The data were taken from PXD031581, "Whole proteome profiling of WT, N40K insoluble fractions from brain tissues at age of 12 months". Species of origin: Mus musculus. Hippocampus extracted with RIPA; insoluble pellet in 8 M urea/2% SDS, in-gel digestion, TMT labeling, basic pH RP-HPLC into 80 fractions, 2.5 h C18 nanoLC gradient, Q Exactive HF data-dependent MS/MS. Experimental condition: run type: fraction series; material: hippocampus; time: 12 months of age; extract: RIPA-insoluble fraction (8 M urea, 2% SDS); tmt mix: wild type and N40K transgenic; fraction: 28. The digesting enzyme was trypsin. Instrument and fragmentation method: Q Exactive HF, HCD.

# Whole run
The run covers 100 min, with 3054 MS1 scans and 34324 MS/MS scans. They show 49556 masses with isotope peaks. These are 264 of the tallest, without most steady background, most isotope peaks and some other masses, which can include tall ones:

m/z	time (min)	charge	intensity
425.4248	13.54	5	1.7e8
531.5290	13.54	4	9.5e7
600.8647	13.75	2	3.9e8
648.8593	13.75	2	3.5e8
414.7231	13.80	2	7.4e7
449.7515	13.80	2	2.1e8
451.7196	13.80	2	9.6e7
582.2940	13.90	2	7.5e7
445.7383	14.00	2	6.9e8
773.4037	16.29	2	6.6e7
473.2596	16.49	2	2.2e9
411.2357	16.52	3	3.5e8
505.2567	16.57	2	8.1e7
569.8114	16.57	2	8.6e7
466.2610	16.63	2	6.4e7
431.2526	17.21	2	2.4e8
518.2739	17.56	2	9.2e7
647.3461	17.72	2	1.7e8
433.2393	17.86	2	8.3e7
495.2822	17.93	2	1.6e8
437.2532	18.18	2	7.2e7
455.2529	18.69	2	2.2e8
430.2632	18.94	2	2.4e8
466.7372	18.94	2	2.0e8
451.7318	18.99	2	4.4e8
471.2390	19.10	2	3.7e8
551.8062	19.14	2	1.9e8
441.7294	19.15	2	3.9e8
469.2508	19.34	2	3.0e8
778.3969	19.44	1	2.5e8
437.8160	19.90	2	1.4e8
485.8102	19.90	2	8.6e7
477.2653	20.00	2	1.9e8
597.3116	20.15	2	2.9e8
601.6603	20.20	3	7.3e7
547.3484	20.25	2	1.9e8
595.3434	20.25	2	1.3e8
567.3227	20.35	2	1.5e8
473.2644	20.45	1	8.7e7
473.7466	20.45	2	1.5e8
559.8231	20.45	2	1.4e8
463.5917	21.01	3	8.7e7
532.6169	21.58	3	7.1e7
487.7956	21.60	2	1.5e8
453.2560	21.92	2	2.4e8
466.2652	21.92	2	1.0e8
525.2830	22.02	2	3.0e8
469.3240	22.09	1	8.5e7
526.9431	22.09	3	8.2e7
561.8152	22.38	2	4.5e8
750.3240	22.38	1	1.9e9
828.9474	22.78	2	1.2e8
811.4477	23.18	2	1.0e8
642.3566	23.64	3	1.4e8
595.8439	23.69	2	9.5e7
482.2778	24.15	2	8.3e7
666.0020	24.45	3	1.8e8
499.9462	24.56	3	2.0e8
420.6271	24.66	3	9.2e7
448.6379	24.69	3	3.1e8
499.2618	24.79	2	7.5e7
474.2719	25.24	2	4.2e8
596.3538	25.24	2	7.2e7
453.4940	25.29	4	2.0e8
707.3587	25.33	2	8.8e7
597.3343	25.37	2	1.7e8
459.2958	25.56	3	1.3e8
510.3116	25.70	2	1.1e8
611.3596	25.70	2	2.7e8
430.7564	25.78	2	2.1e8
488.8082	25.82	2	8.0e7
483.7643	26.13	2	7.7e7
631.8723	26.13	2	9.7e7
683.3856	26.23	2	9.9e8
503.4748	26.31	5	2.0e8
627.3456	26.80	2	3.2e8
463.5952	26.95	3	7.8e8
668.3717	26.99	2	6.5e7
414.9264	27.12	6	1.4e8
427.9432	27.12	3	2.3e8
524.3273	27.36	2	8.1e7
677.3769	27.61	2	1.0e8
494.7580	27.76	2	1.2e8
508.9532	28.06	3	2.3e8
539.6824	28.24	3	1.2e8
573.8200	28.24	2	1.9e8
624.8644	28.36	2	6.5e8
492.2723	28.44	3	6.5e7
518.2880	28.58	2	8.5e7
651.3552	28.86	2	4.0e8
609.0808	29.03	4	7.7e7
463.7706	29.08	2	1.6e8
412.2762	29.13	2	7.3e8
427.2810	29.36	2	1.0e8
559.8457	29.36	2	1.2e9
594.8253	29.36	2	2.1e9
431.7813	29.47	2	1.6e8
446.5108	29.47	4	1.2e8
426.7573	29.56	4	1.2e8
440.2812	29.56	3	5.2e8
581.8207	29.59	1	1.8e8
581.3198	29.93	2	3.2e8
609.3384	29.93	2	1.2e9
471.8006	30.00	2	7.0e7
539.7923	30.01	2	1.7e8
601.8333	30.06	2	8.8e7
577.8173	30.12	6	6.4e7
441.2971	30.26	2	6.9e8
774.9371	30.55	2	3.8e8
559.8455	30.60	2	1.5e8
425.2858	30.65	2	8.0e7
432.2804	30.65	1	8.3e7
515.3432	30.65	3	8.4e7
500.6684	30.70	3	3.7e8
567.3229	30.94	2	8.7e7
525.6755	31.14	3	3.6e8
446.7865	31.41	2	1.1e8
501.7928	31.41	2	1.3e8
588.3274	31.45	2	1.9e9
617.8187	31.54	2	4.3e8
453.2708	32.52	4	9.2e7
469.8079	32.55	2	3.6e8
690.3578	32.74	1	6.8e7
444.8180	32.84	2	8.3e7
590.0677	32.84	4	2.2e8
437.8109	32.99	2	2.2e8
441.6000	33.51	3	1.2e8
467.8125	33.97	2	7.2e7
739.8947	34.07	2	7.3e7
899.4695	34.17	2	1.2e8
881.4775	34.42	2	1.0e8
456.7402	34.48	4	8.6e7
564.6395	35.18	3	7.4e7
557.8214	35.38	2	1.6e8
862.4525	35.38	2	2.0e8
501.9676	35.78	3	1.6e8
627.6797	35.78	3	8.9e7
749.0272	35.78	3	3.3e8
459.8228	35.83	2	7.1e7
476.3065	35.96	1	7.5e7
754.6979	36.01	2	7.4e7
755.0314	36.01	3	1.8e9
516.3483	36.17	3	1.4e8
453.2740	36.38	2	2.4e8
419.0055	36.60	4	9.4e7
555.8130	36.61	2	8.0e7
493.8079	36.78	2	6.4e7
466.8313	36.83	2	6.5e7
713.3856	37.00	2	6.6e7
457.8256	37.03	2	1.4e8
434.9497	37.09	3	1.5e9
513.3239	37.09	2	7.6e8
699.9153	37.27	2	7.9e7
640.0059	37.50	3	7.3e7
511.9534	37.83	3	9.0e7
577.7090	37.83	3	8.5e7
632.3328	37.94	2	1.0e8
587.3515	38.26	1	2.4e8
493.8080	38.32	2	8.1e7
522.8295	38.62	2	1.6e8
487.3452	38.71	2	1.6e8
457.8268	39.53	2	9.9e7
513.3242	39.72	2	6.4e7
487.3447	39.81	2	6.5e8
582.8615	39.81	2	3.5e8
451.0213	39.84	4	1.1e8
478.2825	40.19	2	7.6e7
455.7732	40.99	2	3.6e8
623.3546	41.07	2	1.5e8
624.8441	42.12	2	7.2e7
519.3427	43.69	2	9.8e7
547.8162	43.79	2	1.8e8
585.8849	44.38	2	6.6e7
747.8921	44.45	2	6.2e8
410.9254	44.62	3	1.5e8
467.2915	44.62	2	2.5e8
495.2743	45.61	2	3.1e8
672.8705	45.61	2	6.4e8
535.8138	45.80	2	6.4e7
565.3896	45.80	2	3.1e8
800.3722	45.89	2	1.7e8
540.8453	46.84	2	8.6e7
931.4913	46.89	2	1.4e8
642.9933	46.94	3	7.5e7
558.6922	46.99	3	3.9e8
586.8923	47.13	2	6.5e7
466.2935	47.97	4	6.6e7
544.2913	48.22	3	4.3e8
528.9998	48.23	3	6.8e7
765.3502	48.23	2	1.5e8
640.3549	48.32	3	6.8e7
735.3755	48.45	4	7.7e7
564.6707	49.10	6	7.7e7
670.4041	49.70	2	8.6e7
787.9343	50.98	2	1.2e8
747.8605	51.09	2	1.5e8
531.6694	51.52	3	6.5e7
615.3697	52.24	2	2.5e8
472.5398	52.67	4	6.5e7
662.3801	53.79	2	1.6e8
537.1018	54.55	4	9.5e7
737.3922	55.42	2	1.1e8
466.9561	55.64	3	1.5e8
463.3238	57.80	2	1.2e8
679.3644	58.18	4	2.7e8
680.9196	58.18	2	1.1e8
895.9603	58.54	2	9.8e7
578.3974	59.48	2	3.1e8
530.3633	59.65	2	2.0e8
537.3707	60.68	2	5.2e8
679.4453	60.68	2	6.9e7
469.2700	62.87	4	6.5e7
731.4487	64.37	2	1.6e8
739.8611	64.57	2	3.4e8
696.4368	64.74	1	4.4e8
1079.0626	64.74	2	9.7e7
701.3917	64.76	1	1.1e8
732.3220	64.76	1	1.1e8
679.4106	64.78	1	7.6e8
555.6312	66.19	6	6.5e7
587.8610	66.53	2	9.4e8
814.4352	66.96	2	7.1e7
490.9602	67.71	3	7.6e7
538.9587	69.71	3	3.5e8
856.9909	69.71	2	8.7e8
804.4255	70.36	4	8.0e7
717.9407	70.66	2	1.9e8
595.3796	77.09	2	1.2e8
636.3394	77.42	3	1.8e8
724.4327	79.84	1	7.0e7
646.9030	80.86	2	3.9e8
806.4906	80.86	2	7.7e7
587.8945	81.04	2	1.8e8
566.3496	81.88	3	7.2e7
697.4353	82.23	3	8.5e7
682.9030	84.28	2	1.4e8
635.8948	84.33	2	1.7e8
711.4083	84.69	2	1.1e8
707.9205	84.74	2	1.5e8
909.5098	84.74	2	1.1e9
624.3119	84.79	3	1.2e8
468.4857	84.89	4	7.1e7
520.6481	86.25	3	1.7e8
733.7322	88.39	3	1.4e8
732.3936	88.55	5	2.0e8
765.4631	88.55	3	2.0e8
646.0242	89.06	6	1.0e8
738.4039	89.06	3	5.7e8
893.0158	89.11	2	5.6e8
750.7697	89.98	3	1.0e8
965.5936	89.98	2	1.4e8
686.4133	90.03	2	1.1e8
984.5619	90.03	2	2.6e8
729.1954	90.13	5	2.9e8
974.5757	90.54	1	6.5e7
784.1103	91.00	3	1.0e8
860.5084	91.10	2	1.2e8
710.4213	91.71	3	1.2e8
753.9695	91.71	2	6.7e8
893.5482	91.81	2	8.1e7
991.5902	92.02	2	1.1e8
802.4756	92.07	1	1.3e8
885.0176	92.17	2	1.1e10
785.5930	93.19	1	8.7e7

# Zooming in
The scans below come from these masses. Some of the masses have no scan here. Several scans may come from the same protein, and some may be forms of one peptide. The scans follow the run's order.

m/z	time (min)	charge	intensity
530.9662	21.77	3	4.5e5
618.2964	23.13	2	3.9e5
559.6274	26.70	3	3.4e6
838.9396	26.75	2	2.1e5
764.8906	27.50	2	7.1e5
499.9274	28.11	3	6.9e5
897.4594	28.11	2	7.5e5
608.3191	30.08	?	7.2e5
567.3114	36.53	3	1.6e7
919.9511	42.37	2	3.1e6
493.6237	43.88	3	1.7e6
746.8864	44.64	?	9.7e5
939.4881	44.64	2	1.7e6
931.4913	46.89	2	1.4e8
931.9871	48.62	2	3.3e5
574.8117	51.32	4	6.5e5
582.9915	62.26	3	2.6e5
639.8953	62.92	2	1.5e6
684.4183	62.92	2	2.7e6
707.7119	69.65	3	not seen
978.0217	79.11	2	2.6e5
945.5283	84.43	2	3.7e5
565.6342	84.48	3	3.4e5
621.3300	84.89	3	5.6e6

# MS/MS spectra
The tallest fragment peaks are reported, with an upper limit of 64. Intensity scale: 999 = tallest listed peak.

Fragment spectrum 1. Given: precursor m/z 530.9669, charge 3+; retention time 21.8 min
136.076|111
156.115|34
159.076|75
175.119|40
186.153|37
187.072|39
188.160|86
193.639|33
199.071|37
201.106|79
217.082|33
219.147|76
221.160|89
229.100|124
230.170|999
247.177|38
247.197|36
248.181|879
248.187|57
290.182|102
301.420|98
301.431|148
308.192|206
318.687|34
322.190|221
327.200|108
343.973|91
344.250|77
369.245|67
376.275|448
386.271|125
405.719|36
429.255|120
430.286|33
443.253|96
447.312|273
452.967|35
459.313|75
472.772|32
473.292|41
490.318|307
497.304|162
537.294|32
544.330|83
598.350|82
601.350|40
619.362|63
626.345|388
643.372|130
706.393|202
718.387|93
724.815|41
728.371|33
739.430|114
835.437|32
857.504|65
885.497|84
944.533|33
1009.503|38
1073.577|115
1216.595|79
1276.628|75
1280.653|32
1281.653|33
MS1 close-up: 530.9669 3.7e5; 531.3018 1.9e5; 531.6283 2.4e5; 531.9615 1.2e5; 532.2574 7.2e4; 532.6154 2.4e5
Explained peaks:
mz,ion
376.275,y1 +K(tmt)
490.318,y2 +N
619.362,y3 +E
706.393,y4 +S
835.437,y5 +E
386.271,b1 +(tmt)-R
193.639,b1++
643.372,b3 +QE
322.190,b3++
885.497,b5 +LE
443.253,b5++
473.292,y2-NH3
601.350,y3-H2O
497.304,b2-NH3
626.345,b3-NH3
739.430,b4-NH3
857.504,a5
230.170,tag ion
First choice: (tmt)-RQELESENK(tmt)
Estimated confidence: 99%

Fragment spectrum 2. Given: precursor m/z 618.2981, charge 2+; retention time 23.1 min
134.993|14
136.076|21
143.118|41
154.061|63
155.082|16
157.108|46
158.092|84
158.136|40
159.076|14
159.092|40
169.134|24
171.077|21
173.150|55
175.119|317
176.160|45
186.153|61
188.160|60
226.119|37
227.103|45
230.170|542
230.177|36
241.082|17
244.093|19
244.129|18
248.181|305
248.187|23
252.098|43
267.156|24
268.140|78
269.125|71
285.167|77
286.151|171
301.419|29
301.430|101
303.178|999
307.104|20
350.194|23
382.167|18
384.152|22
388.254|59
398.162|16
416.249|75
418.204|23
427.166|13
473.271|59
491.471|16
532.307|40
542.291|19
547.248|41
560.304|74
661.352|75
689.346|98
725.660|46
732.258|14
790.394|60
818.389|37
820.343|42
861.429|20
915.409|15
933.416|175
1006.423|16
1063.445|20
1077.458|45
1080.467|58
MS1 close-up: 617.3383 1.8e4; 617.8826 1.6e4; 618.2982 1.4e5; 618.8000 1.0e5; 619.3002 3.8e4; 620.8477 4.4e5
Explained peaks:
mz,ion
175.119,y1 +R
303.178,y2 +Q
418.204,y3 +D
547.248,y4 +E
382.167,y6++ +SE
820.343,y7 +G
416.249,b1 +(tmt)-W
473.271,b2 +G
560.304,b3 +S
689.346,b4 +E
818.389,b5 +E
933.416,b6 +D
157.108,y1-H2O
158.092,y1-NH3
285.167,y2-H2O
286.151,y2-NH3
542.291,b3-H2O
915.409,b6-H2O
388.254,a1
532.307,a3
661.352,a4
790.394,a5
244.093,internal DQ
159.092,imm W
230.170,tag ion
First choice: (tmt)-WGSEEDQR
Estimated confidence: 99%

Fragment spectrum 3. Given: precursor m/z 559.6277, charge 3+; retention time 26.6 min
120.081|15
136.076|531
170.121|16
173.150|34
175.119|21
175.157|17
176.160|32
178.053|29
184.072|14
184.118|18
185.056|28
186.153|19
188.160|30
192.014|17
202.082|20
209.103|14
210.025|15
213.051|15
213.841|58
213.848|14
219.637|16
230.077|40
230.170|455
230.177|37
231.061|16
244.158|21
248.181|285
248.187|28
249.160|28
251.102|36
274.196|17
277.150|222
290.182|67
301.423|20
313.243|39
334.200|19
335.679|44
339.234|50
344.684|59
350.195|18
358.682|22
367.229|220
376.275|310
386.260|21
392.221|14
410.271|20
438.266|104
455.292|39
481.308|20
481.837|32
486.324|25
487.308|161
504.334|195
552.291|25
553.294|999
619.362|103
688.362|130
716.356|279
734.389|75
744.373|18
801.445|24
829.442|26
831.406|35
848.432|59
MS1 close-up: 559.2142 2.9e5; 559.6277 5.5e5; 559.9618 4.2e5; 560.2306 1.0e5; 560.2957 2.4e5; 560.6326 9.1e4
Explained peaks:
mz,ion
376.275,y1 +K(tmt)
504.334,y2 +Q
619.362,y3 +D
734.389,y4 +D
848.432,y5 +N
367.229,b1 +(tmt)-H
184.118,b1++
438.266,b2 +A
219.637,b2++
553.294,b3 +D
277.150,b3++
716.356,b4 +Y
358.682,b4++
829.442,b5 +L
486.324,y2-H2O
487.308,y2-NH3
244.158,y2-NH3++
831.406,y5-NH3
339.234,a1
410.271,a2
688.362,a4
801.445,a5
202.082,internal ND-CO
230.077,internal ND
231.061,internal DD
136.076,imm Y
230.170,tag ion
First choice: (tmt)-HADYLNDDQK(tmt)
Estimated confidence: 99%

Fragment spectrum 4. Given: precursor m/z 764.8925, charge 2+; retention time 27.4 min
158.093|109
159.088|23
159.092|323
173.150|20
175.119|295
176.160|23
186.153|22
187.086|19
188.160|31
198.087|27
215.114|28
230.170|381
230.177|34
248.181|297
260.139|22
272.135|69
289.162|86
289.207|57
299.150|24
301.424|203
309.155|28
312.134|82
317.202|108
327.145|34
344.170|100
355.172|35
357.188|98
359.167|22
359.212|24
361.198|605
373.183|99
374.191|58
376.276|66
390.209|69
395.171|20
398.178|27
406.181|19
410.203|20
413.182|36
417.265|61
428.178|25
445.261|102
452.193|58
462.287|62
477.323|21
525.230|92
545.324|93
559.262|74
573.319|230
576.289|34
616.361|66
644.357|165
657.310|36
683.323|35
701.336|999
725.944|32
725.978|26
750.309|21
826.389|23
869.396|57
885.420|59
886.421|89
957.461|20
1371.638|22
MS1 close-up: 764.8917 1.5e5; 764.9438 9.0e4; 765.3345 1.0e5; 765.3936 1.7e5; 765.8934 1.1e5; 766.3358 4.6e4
Explained peaks:
mz,ion
175.119,y1 +R
361.198,y2 +W
885.420,y7
317.202,b1 +(tmt)-S
445.261,b2 +Q
573.319,b3 +Q
644.357,b4 +A
158.093,y1-NH3
344.170,y2-NH3
559.262,y4-H2O
289.207,a1
417.265,a2
545.324,a3
616.361,a4
309.155,internal PPN
410.203,internal PPNT
428.178,internal PNTD
525.230,internal PPNTD
159.092,imm W
230.170,tag ion
First choice: (tmt)-SQQAPPNTDWR
Estimated confidence: 98%

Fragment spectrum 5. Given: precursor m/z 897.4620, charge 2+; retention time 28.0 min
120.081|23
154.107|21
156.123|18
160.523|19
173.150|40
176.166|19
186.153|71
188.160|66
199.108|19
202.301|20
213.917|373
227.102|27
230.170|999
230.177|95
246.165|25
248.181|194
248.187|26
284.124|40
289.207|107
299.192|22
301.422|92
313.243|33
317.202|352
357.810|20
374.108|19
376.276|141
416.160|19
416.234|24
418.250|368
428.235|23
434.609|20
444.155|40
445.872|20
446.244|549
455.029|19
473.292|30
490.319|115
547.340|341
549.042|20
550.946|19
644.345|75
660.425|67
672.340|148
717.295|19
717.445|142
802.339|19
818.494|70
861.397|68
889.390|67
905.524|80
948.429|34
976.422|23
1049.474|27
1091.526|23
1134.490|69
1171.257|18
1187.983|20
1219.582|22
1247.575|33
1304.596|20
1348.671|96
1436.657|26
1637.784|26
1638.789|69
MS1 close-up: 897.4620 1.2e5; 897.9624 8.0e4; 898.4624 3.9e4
Explained peaks:
mz,ion
376.276,y1 +K(tmt)
490.319,y2 +N
547.340,y3 +G
660.425,y4 +I
717.445,y5 +G
818.494,y6 +T
905.524,y7 +S
1348.671,y11
317.202,b1 +(tmt)-S
446.244,b2 +E
672.340,b4 +PE
889.390,b6 +GC(cam)
976.422,b7 +S
1134.490,b9 +TG
1247.575,b10 +I
1304.596,b11 +G
473.292,y2-NH3
428.235,b2-H2O
289.207,a1
418.250,a2
644.345,a4
861.397,a6
948.429,a7
1219.582,a10
199.108,internal EP-CO
227.102,internal EP
284.124,internal PEG
444.155,internal PEGC(cam)
230.170,tag ion
First choice: (tmt)-SEPEGC(cam)STGIGNK(tmt)
Estimated confidence: 99%

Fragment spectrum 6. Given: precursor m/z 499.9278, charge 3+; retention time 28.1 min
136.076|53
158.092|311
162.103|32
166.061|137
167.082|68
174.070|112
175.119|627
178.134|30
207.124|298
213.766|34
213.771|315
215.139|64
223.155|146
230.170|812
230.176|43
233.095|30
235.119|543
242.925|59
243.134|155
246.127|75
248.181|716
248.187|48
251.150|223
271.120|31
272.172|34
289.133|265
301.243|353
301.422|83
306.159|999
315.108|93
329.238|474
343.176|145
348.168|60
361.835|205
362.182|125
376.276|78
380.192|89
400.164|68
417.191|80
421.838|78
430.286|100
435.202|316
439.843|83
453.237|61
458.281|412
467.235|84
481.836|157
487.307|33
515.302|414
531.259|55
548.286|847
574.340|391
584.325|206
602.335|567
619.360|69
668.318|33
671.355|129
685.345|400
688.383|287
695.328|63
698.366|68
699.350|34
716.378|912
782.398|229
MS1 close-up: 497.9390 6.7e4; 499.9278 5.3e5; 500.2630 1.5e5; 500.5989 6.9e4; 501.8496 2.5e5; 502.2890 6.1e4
Explained peaks:
mz,ion
175.119,y1 +R
306.159,y2 +M
435.202,y3 +E
548.286,y4 +L
685.345,y5 +H
343.176,y5++
782.398,y6 +P
329.238,b1 +(tmt)-V
458.281,b2 +E
515.302,b3 +G
602.335,b4 +S
716.378,b5 +N
158.092,y1-NH3
289.133,y2-NH3
417.191,y3-H2O
531.259,y4-NH3
668.318,y5-NH3
584.325,b4-H2O
698.366,b5-H2O
699.350,b5-NH3
467.235,b7-NH3++
301.243,a1
430.286,a2
487.307,a3
574.340,a4
688.383,a5
207.124,internal PH-CO
215.139,internal LE-CO
223.155,internal HL-CO
235.119,internal PH
243.134,internal LE
251.150,internal HL
362.182,internal HLE-H2O
380.192,internal HLE
230.170,tag ion
First choice: (tmt)-VEGSNPHLEMR
Estimated confidence: 99%

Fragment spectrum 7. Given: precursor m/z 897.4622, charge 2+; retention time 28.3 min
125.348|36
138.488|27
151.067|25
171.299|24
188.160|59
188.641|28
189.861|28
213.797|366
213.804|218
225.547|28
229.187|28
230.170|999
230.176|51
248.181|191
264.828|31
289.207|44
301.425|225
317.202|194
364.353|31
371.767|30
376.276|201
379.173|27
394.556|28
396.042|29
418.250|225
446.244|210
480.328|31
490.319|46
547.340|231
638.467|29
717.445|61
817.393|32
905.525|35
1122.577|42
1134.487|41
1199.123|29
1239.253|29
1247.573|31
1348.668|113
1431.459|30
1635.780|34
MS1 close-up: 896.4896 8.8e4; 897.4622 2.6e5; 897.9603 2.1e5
Same precursor as scan 5 and at about the same time. The peaks in common include scan 5's b9, b10, y1, y2, y3, y5, y7 and y11.
Explained peaks:
mz,ion
376.276,y1 +K(tmt)
490.319,y2 +N
547.340,y3 +G
717.445,y5 +GI
905.525,y7 +ST
1122.577,y9 +GC(cam)
1348.668,y11 +PE
317.202,b1 +(tmt)-S
446.244,b2 +E
1134.487,b9
1247.573,b10 +I
289.207,a1
418.250,a2
230.170,tag ion
First choice: (tmt)-SEPEGC(cam)STGIGNK(tmt)
Estimated confidence: 99%

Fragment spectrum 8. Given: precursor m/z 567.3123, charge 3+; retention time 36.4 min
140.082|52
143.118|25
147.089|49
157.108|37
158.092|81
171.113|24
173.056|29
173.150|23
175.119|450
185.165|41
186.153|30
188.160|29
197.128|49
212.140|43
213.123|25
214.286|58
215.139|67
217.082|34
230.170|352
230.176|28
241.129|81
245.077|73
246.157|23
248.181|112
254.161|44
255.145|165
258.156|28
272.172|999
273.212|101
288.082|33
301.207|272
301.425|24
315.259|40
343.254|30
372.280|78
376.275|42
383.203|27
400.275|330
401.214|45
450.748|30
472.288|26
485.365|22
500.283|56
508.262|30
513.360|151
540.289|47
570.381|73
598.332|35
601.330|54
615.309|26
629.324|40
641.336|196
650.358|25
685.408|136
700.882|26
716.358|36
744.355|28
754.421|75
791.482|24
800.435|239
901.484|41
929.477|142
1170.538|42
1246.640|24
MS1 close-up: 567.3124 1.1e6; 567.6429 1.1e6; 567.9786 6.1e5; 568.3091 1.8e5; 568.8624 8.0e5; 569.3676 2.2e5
Explained peaks:
mz,ion
175.119,y1 +R
272.172,y2 +P
401.214,y3 +E
450.748,y7++
508.262,y8++ +D
301.207,b1 +(tmt)-A
400.275,b2 +V
513.360,b3 +L
570.381,b4 +G
685.408,b5 +D
800.435,b6 +D
929.477,b7 +E
650.358,b10++ +ITR
157.108,y1-H2O
158.092,y1-NH3
254.161,y2-H2O
255.145,y2-NH3
383.203,y3-H2O
540.289,y4-NH3
641.336,y5-NH3
754.421,y6-NH3
1170.538,y10-NH3
273.212,a1
372.280,a2
485.365,a3
901.484,a7
143.118,internal LG-CO
171.113,internal LG
173.056,internal GD
197.128,internal IT-H2O
215.139,internal IT
217.082,internal DE-CO
245.077,internal DE
258.156,internal TR
288.082,internal GDD
500.283,internal EITR
230.170,tag ion
First choice: (tmt)-AVLGDDEITREPR
Estimated confidence: 99%

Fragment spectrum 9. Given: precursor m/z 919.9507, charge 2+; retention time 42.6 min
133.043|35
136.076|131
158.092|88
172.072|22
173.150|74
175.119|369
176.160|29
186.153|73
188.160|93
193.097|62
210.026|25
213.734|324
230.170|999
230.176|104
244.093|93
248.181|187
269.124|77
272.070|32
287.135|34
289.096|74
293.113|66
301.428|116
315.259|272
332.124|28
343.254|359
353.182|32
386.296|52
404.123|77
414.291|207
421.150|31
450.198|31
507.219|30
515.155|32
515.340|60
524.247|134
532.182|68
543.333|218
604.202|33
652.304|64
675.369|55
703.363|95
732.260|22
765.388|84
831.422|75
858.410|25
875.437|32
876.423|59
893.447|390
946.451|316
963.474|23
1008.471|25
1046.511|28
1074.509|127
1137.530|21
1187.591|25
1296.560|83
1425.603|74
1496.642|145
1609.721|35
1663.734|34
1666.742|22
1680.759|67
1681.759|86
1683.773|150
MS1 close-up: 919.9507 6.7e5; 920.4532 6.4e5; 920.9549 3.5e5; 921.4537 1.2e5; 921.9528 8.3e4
Explained peaks:
mz,ion
175.119,y1 +R
524.247,y4 +GYE
652.304,y5 +Q
765.388,y6 +L
893.447,y7 +Q
1008.471,y8 +D
1296.560,y10 +C(cam)Q
1425.603,y11 +E
1496.642,y12 +A
343.254,b1 +(tmt)-L
414.291,b2 +A
543.333,b3 +E
703.363,b4 +C(cam)
831.422,b5 +Q
946.451,b6 +D
1074.509,b7 +Q
1187.591,b8 +L
158.092,y1-NH3
287.135,y2-NH3
450.198,y3-NH3
507.219,y4-NH3
875.437,y7-H2O
876.423,y7-NH3
315.259,a1
386.296,a2
515.340,a3
675.369,a4
1046.511,a7
244.093,internal QD
289.096,internal C(cam)Q
293.113,internal YE
404.123,internal C(cam)QD
532.182,internal C(cam)QDQ
133.043,imm C(cam)
136.076,imm Y
230.170,tag ion
First choice: (tmt)-LAEC(cam)QDQLQGYER
Estimated confidence: 99%

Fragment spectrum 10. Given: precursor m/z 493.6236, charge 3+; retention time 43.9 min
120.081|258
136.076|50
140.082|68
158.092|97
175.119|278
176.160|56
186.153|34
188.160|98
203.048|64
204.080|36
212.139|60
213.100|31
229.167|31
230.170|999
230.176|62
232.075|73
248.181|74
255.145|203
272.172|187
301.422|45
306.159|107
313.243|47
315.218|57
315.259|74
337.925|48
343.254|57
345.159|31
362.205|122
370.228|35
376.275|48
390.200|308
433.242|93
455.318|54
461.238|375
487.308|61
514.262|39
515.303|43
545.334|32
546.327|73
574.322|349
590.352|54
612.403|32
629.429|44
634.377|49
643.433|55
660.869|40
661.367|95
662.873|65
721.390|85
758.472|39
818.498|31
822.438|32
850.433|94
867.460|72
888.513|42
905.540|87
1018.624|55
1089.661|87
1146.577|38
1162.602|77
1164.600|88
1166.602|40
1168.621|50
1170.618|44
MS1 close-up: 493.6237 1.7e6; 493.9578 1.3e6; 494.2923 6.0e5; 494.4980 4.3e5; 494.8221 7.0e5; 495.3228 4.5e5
Explained peaks:
mz,ion
175.119,y1 +R
272.172,y2 +P
629.429,y3 +K(tmt)
315.218,y3++
758.472,y4 +E
905.540,y5 +F
1018.624,y6 +L
1089.661,y7 +A
545.334,y7++
390.200,b1 +(tmt)-C(cam)
461.238,b2 +A
574.322,b3 +L
721.390,b4 +F
850.433,b5 +E
158.092,y1-NH3
255.145,y2-NH3
612.403,y3-NH3
888.513,y5-NH3
362.205,a1
433.242,a2
546.327,a3
822.438,a5
455.318,internal K(tmt)P
487.308,internal EK(tmt)
634.377,internal FEK(tmt)
120.081,imm F
230.170,tag ion
First choice: (tmt)-C(cam)ALFEK(tmt)PR
Estimated confidence: 99%

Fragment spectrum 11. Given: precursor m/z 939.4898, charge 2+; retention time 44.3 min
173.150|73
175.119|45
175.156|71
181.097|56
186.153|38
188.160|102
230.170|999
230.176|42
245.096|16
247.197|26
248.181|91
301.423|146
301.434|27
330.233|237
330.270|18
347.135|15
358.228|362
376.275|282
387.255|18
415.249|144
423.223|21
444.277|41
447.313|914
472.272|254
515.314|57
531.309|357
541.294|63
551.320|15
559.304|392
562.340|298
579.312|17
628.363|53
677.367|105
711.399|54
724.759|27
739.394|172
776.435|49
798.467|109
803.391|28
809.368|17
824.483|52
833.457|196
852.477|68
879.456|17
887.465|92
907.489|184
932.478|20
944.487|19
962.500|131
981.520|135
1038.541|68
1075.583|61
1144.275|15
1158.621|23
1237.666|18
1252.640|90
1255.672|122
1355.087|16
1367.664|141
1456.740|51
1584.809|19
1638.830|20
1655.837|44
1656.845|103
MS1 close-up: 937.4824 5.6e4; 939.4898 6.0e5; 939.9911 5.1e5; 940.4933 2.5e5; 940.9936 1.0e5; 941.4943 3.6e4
Explained peaks:
mz,ion
376.275,y1 +K(tmt)
447.313,y2 +A
562.340,y3 +D
677.367,y4 +D
776.435,y5 +V
833.457,y6 +G
962.500,y7 +E
1075.583,y8 +I
358.228,b1 +(tmt)-Q
415.249,b2 +G
472.272,b3 +G
559.304,b4 +S
803.391,b6 +PM(ox)
944.487,y7-H2O
1158.621,y9-CH4SO
1255.672,y10-CH4SO
1456.740,y13-CH4SO
541.294,b4-H2O
739.394,b6-CH4SO
852.477,b7-CH4SO
981.520,b8-CH4SO
1038.541,b9-CH4SO
1252.640,b11-CH4SO
1367.664,b12-CH4SO
330.233,a1
387.255,a2
444.277,a3
531.309,a4
907.489,p-CH4SO++
245.096,internal PM(ox)
230.170,tag ion
First choice: (tmt)-QGGSPM(ox)IEGVDDAK(tmt)
Estimated confidence: 99%

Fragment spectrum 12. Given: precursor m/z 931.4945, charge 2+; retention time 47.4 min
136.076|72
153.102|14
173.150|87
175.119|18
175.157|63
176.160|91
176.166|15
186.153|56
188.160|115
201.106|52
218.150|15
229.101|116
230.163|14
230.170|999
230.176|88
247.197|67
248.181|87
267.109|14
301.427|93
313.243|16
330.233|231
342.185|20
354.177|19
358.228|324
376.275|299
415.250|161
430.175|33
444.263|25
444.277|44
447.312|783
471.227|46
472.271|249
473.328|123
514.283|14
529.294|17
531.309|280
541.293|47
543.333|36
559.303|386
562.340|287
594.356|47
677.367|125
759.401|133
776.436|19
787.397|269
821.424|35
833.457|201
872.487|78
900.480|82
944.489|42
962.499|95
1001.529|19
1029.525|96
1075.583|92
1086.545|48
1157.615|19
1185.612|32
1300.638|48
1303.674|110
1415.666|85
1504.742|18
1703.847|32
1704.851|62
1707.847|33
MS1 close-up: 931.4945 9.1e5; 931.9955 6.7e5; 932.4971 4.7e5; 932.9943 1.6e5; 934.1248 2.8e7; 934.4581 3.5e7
Against scan 11, this peptide measures about 15.99 Da lighter. Recurring here: scan 11's y1, y2, y3, y4, y5, y6, y7 and y8. Shifted by that mass: scan 11's b6 to 787.397.
Explained peaks:
mz,ion
376.275,y1 +K(tmt)
447.312,y2 +A
562.340,y3 +D
677.367,y4 +D
776.436,y5 +V
833.457,y6 +G
962.499,y7 +E
1075.583,y8 +I
1303.674,y10 +PM
1504.742,y13 +GGS
358.228,b1 +(tmt)-Q
415.250,b2 +G
472.271,b3 +G
559.303,b4 +S
787.397,b6 +PM
900.480,b7 +I
1029.525,b8 +E
1086.545,b9 +G
1185.612,b10 +V
1300.638,b11 +D
1415.666,b12 +D
759.401,y5-NH3
944.489,y7-H2O
529.294,y8-H2O++
541.293,b4-H2O
330.233,a1
444.277,a3
531.309,a4
872.487,a7
1001.529,a8
1157.615,a10
201.106,internal PM-CO
229.101,internal PM
342.185,internal PMI
471.227,internal PMIE
230.170,tag ion
First choice: (tmt)-QGGSPMIEGVDDAK(tmt)
Estimated confidence: 99%

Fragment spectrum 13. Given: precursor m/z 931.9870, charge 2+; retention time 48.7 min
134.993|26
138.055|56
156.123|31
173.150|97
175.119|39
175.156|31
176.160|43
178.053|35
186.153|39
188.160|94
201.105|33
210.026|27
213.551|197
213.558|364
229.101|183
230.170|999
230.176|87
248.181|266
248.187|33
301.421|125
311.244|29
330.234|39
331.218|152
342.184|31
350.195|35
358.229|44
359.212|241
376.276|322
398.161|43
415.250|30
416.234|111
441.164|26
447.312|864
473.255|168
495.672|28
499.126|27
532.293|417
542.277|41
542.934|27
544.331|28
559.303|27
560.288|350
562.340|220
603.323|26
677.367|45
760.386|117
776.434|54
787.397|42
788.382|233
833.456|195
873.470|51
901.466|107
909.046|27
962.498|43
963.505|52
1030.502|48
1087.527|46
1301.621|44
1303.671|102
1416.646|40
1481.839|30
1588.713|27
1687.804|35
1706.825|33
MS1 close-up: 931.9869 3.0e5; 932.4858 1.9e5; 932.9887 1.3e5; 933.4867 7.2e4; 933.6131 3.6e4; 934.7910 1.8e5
Against scan 12, the neutral mass is about 0.98 Da heavier. Shared peaks include scan 12's y1, y2, y3, y4, y5, y6, y7 and y10. Moved by the same mass: that scan's b1 to 359.212, b2 to 416.234, b3 to 473.255, b4 to 560.288, b6 to 788.382.
Explained peaks:
mz,ion
376.276,y1 +K(tmt)
447.312,y2 +A
562.340,y3 +D
677.367,y4 +D
776.434,y5 +V
833.456,y6 +G
962.498,y7 +E
1303.671,y10 +PMI
359.212,b1 +(tmt)-Q(deam)
416.234,b2 +G
473.255,b3 +G
560.288,b4 +S
788.382,b6 +PM
901.466,b7 +I
1030.502,b8 +E
1087.527,b9 +G
1301.621,b11 +VD
1416.646,b12 +D
544.331,y3-H2O
542.277,b4-H2O
331.218,a1
532.293,a4
760.386,a6
873.470,a7
201.105,internal PM-CO
229.101,internal PM
342.184,internal PMI
230.170,tag ion
963.505,y7 isotope
First choice: (tmt)-Q(deam)GGSPMIEGVDDAK(tmt)
Estimated confidence: 98%

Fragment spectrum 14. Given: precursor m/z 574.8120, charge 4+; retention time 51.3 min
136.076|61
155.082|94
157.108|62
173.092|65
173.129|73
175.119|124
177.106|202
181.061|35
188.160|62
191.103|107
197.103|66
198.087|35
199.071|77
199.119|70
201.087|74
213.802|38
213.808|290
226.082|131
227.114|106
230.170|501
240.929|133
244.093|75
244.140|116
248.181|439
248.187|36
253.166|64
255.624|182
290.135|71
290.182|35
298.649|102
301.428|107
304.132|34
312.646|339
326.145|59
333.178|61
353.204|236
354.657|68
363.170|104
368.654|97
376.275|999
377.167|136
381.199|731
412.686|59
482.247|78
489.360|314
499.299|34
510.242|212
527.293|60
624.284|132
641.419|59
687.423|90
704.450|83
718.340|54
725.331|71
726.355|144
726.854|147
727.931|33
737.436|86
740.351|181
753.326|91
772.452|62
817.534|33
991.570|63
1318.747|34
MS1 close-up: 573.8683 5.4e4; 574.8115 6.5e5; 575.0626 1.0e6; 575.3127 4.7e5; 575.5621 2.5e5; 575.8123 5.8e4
Explained peaks:
mz,ion
376.275,y1 +K(tmt)
489.360,y2 +L
704.450,y4 +QS
817.534,y5 +I
772.452,y12++
244.140,b2 +RS
381.199,b3 +H
191.103,b3++
510.242,b4 +E
255.624,b4++
624.284,b5 +N
312.646,b5++
753.326,b6 +E
377.167,b6++
412.686,b7++ +A
740.351,b13++
687.423,y4-NH3
727.931,y11-H2O++
227.114,b2-NH3
304.132,b5-NH3++
368.654,b6-NH3++
353.204,a3
482.247,a4
725.331,a6
173.092,internal EA-CO
201.087,internal EA
226.082,internal EN-H2O
244.093,internal EN
230.170,tag ion
First choice: RSHENEAEALRGEIQSLK(tmt)
Estimated confidence: 99%

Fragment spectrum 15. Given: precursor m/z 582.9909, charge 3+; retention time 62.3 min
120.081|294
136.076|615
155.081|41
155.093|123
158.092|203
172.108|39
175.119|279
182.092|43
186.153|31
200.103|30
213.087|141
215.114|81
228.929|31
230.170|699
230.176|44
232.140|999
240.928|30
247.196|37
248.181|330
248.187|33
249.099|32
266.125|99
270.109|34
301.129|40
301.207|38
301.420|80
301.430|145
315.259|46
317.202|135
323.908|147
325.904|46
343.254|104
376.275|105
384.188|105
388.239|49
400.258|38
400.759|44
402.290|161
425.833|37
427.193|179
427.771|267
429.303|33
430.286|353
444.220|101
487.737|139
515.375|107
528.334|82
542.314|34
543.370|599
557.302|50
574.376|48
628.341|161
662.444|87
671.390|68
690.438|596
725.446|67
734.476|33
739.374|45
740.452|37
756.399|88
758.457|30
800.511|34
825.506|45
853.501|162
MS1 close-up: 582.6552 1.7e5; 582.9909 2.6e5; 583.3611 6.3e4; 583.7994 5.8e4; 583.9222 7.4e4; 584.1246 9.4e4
Explained peaks:
mz,ion
175.119,y1 +R
232.140,y2 +G
444.220,y4 +PD
557.302,y5 +L
628.341,y6 +A
756.399,y7 +Q
317.202,b1 +(tmt)-S
430.286,b2 +I
543.370,b3 +I
690.438,b4 +F
853.501,b5 +Y
158.092,y1-NH3
215.114,y2-NH3
427.193,y4-NH3
739.374,y7-NH3
402.290,a2
515.375,a3
662.444,a4
825.506,a5
172.108,internal QA-CO
200.103,internal QA
213.087,internal PD
266.125,internal HQ
270.109,internal PDG
301.129,internal YH
120.081,imm F
136.076,imm Y
230.170,tag ion
First choice: (tmt)-SIIFYHQALPDGR selected as M+1
Estimated confidence: 99%

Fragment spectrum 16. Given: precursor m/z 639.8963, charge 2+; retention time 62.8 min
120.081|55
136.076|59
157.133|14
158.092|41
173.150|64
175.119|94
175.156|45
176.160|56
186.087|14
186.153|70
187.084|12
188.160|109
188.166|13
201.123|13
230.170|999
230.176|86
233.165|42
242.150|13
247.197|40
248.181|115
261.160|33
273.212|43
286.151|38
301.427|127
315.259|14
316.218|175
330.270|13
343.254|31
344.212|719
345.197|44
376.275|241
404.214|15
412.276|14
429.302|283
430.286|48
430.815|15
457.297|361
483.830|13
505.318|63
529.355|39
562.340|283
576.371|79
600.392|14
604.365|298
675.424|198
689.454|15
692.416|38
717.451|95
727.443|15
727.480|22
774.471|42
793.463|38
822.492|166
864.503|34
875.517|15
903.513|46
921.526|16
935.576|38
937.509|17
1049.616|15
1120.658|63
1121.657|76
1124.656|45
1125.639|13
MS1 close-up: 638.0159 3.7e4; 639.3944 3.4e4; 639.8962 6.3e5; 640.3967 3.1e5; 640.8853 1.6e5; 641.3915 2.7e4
Explained peaks:
mz,ion
376.275,y1 +K(tmt)
505.318,y2 +E
562.340,y3 +G
675.424,y4 +L
822.492,y5 +F
935.576,y6 +I
344.212,b1 +(tmt)-N
457.297,b2 +I
604.365,b3 +F
717.451,b4 +L
774.471,b5 +G
903.513,b6 +E
316.218,a1
429.302,a2
576.371,a3
689.454,a4
875.517,a6
233.165,internal IF-CO
261.160,internal IF
120.081,imm F
230.170,tag ion
First choice: (tmt)-NIFLGEK(tmt)
Estimated confidence: 99%
Probably mixed in: (tmt)-LSVYTALQR (2+), giving y1 175.119, b2 430.286, b3 529.355, b4 692.416, b5 793.463, b6 864.503, y8 937.509

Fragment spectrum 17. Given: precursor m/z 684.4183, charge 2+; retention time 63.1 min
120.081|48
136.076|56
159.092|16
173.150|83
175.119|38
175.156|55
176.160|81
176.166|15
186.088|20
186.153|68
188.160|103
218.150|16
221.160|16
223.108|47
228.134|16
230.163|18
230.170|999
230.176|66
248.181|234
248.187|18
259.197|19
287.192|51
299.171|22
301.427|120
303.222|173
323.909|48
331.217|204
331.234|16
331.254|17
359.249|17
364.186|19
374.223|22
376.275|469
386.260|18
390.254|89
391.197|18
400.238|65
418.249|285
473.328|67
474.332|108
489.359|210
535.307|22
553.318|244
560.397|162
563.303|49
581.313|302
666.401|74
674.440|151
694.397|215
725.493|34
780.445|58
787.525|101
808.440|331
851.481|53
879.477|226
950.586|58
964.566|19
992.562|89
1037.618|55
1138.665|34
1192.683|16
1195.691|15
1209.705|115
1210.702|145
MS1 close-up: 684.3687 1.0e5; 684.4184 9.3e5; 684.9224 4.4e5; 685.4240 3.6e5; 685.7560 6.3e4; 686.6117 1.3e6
Explained peaks:
mz,ion
376.275,y1 +K(tmt)
489.359,y2 +L
560.397,y3 +A
674.440,y4 +N
787.525,y5 +L
950.586,y6 +Y
1037.618,y7 +S
331.217,b1 +(tmt)-T
418.249,b2 +S
581.313,b3 +Y
694.397,b4 +L
808.440,b5 +N
879.477,b6 +A
992.562,b7 +L
359.249,y1-NH3
400.238,b2-H2O
563.303,b3-H2O
303.222,a1
390.254,a2
553.318,a3
666.401,a4
780.445,a5
851.481,a6
964.566,a7
186.088,internal NA
228.134,internal LN
299.171,internal LNA
364.186,internal SYL
391.197,internal YLN
136.076,imm Y
230.170,tag ion
First choice: (tmt)-TSYLNALK(tmt)
Estimated confidence: 99%

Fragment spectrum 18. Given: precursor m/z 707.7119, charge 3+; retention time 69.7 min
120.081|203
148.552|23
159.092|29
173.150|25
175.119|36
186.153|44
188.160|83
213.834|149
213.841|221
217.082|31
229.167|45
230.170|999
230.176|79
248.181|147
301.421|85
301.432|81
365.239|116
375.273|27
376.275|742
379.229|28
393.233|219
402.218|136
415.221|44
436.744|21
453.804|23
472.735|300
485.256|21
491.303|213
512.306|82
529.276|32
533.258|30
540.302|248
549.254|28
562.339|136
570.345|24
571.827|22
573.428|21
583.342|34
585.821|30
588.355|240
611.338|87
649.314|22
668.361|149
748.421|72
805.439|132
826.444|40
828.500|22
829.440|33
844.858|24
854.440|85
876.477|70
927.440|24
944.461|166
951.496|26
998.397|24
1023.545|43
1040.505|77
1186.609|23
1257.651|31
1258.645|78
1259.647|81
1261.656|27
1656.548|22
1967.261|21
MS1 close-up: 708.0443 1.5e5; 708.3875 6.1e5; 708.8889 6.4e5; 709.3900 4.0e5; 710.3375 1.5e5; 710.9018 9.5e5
Explained peaks:
mz,ion
376.275,y1 +K(tmt)
491.303,y2 +D
588.355,y3 +P
951.496,y6 +SEF
829.440,b5
415.221,b5++
944.461,b6 +D
472.735,b6++
529.276,b7++ +L
585.821,b8++ +I
1257.651,b9 +S
570.345,y3-H2O
583.342,b3-NH3
927.440,b6-NH3
120.081,imm F
230.170,tag ion
First choice: (tmt)-DRVNDDLISEFPDK(tmt)
Estimated confidence: 99%

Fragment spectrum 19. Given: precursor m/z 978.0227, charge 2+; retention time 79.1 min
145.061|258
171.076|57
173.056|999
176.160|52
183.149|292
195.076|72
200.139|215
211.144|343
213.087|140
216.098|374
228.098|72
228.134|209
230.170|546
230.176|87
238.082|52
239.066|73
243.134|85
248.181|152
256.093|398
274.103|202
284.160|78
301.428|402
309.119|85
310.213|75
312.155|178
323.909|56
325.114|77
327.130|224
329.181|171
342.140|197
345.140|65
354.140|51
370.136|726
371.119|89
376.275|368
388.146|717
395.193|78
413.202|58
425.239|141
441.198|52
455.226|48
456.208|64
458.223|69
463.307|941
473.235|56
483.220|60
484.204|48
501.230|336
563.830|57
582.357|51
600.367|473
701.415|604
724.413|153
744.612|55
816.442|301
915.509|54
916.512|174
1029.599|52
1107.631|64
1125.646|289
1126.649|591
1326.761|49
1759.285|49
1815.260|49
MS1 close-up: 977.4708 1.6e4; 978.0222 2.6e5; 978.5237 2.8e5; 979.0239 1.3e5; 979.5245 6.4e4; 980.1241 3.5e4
Explained peaks: no assignments
First choice: unassigned

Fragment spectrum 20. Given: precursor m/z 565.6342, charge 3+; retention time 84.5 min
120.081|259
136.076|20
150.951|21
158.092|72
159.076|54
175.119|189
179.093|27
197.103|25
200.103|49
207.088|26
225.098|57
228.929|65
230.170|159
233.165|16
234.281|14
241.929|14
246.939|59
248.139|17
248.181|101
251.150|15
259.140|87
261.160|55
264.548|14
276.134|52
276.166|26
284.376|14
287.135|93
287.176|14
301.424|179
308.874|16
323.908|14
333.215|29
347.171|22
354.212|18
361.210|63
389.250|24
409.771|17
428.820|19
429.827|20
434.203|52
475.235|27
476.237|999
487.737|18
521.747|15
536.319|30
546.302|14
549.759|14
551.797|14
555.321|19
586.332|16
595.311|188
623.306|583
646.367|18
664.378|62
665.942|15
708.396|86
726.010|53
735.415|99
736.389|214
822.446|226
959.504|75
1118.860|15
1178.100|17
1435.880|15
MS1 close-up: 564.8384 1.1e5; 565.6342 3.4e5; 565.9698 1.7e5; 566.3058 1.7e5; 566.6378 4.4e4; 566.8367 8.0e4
Explained peaks:
mz,ion
175.119,y1 +R
276.166,y2 +T
389.250,y3 +L
536.319,y4 +F
664.378,y5 +Q
735.415,y6 +A
822.446,y7 +S
959.504,y8 +H
361.210,b1 +(tmt)-M
476.237,b2 +D
623.306,b3 +F
736.389,b4 +I
158.092,y1-NH3
259.140,y2-NH3
646.367,y5-H2O
333.215,a1
595.311,a3
708.396,a4
159.076,internal SA
197.103,internal HS-CO
200.103,internal AQ
207.088,internal HS-H2O
225.098,internal HS
233.165,internal FI-CO
248.139,internal QF-CO
251.150,internal IH
261.160,internal FI
276.134,internal QF
287.135,internal SAQ
347.171,internal AQF
434.203,internal SAQF
120.081,imm F
230.170,tag ion
First choice: (tmt)-MDFIHSAQFLTR
Estimated confidence: 99%

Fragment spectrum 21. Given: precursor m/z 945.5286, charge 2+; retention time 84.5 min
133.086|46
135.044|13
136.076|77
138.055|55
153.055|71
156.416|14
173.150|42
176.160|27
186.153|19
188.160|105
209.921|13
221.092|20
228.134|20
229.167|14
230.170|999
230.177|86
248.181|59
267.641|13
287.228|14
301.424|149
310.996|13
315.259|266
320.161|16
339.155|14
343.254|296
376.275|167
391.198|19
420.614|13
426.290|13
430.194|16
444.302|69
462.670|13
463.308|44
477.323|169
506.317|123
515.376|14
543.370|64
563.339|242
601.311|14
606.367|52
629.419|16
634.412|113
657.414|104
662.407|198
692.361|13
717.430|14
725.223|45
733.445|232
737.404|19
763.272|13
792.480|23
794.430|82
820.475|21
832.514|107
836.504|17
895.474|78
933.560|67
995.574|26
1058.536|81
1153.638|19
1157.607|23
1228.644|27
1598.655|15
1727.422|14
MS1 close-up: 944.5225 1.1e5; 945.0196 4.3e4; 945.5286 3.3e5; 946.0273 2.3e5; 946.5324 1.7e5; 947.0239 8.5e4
Explained peaks:
mz,ion
376.275,y1 +K(tmt)
477.323,y2 +T
606.367,y3 +E
737.404,y4 +M
794.430,y5 +G
895.474,y6 +T
1058.536,y7 +Y
1157.607,y8 +V
1228.644,y9 +A
343.254,b1 +(tmt)-I
506.317,b2 +Y
563.339,b3 +G
662.407,b4 +V
733.445,b5 +A
832.514,b6 +V
995.574,b7 +Y
1153.638,b9 +TG
315.259,a1
634.412,a4
221.092,internal YG
228.134,internal GVA
320.161,internal YGV
391.198,internal YGVA
136.076,imm Y
230.170,tag ion
First choice: (tmt)-IYGVAVYTGMETK(tmt)
Estimated confidence: 99%

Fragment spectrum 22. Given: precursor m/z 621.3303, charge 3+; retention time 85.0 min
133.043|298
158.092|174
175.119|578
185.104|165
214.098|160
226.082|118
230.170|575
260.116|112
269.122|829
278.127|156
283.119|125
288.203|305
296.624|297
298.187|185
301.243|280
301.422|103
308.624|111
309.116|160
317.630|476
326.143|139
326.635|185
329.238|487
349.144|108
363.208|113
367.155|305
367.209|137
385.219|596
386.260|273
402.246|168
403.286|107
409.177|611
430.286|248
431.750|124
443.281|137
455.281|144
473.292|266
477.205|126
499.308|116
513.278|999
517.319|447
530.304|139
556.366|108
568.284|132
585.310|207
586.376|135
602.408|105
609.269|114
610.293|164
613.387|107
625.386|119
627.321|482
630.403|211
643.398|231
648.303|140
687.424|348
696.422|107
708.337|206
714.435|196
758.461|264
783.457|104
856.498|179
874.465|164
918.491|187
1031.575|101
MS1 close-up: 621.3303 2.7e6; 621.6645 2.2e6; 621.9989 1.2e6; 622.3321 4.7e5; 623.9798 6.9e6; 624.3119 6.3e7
Explained peaks: no assignments
First choice: not identified

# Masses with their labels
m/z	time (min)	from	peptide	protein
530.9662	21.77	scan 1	(tmt)-RQELESENK(tmt)	Myo5a (or a close relative)
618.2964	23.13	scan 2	(tmt)-WGSEEDQR	Alms1
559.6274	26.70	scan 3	(tmt)-HADYLNDDQK(tmt)	Myo5a
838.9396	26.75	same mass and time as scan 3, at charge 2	(tmt)-HADYLNDDQK(tmt)	Myo5a
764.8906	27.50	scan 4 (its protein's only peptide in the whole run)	(tmt)-SQQAPPNTDWR	a variant or close relative of Pcdhga6 (rests on one peptide)
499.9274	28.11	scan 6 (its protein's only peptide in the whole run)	(tmt)-VEGSNPHLEMR	Cdh20 (rests on one peptide)
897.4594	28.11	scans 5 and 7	(tmt)-SEPEGC(cam)STGIGNK(tmt)	Alms1
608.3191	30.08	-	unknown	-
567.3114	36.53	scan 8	(tmt)-AVLGDDEITREPR	Dlg1
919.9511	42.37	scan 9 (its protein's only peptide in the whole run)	(tmt)-LAEC(cam)QDQLQGYER	Odf2 (rests on one peptide)
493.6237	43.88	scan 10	(tmt)-C(cam)ALFEK(tmt)PR	Myo5a
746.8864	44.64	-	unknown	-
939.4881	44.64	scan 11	(tmt)-QGGSPM(ox)IEGVDDAK(tmt)	Myo5a
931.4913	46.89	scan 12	(tmt)-QGGSPMIEGVDDAK(tmt)	Myo5a
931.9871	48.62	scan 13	(tmt)-Q(deam)GGSPMIEGVDDAK(tmt)	Myo5a
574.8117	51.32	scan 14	RSHENEAEALRGEIQSLK(tmt)	Myo5a
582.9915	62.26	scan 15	(tmt)-SIIFYHQALPDGR selected as M+1	Alms1
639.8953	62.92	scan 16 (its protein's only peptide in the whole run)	(tmt)-NIFLGEK(tmt)	Peli1 (or a close relative) (rests on one peptide)
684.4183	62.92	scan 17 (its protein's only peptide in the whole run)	(tmt)-TSYLNALK(tmt)	Frmd4a (rests on one peptide)
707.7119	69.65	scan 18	(tmt)-DRVNDDLISEFPDK(tmt)	Dlg1
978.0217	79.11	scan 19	unknown	-
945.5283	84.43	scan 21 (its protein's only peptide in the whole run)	(tmt)-IYGVAVYTGMETK(tmt)	Atp11c (rests on one peptide)
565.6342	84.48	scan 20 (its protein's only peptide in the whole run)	(tmt)-MDFIHSAQFLTR	Tbc1d14 (rests on one peptide)
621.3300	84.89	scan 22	unknown	-

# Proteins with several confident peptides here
- Scans 1, 3, 10, 11, 12, 13 and 14: 5 peptides of Unconventional myosin-Va (Myo5a, Q99104). These scans cover residues 290-303, 535-542, 1208-1216, 1331-1348 and 1517-1526 of its 1853 residues. 1 of the peptides could also come from a close relative.
- Scans 2, 5, 7 and 15: 3 peptides of Centrosome-associated protein ALMS1 (Alms1, Q8K4E0). These scans cover residues 163-170, 913-925 and 1549-1561 of its 3251 residues.
- Scans 8 and 18: 2 peptides of Disks large homolog 1 (Dlg1, Q811D0). These scans cover residues 453-465 and 726-739 of its 905 residues.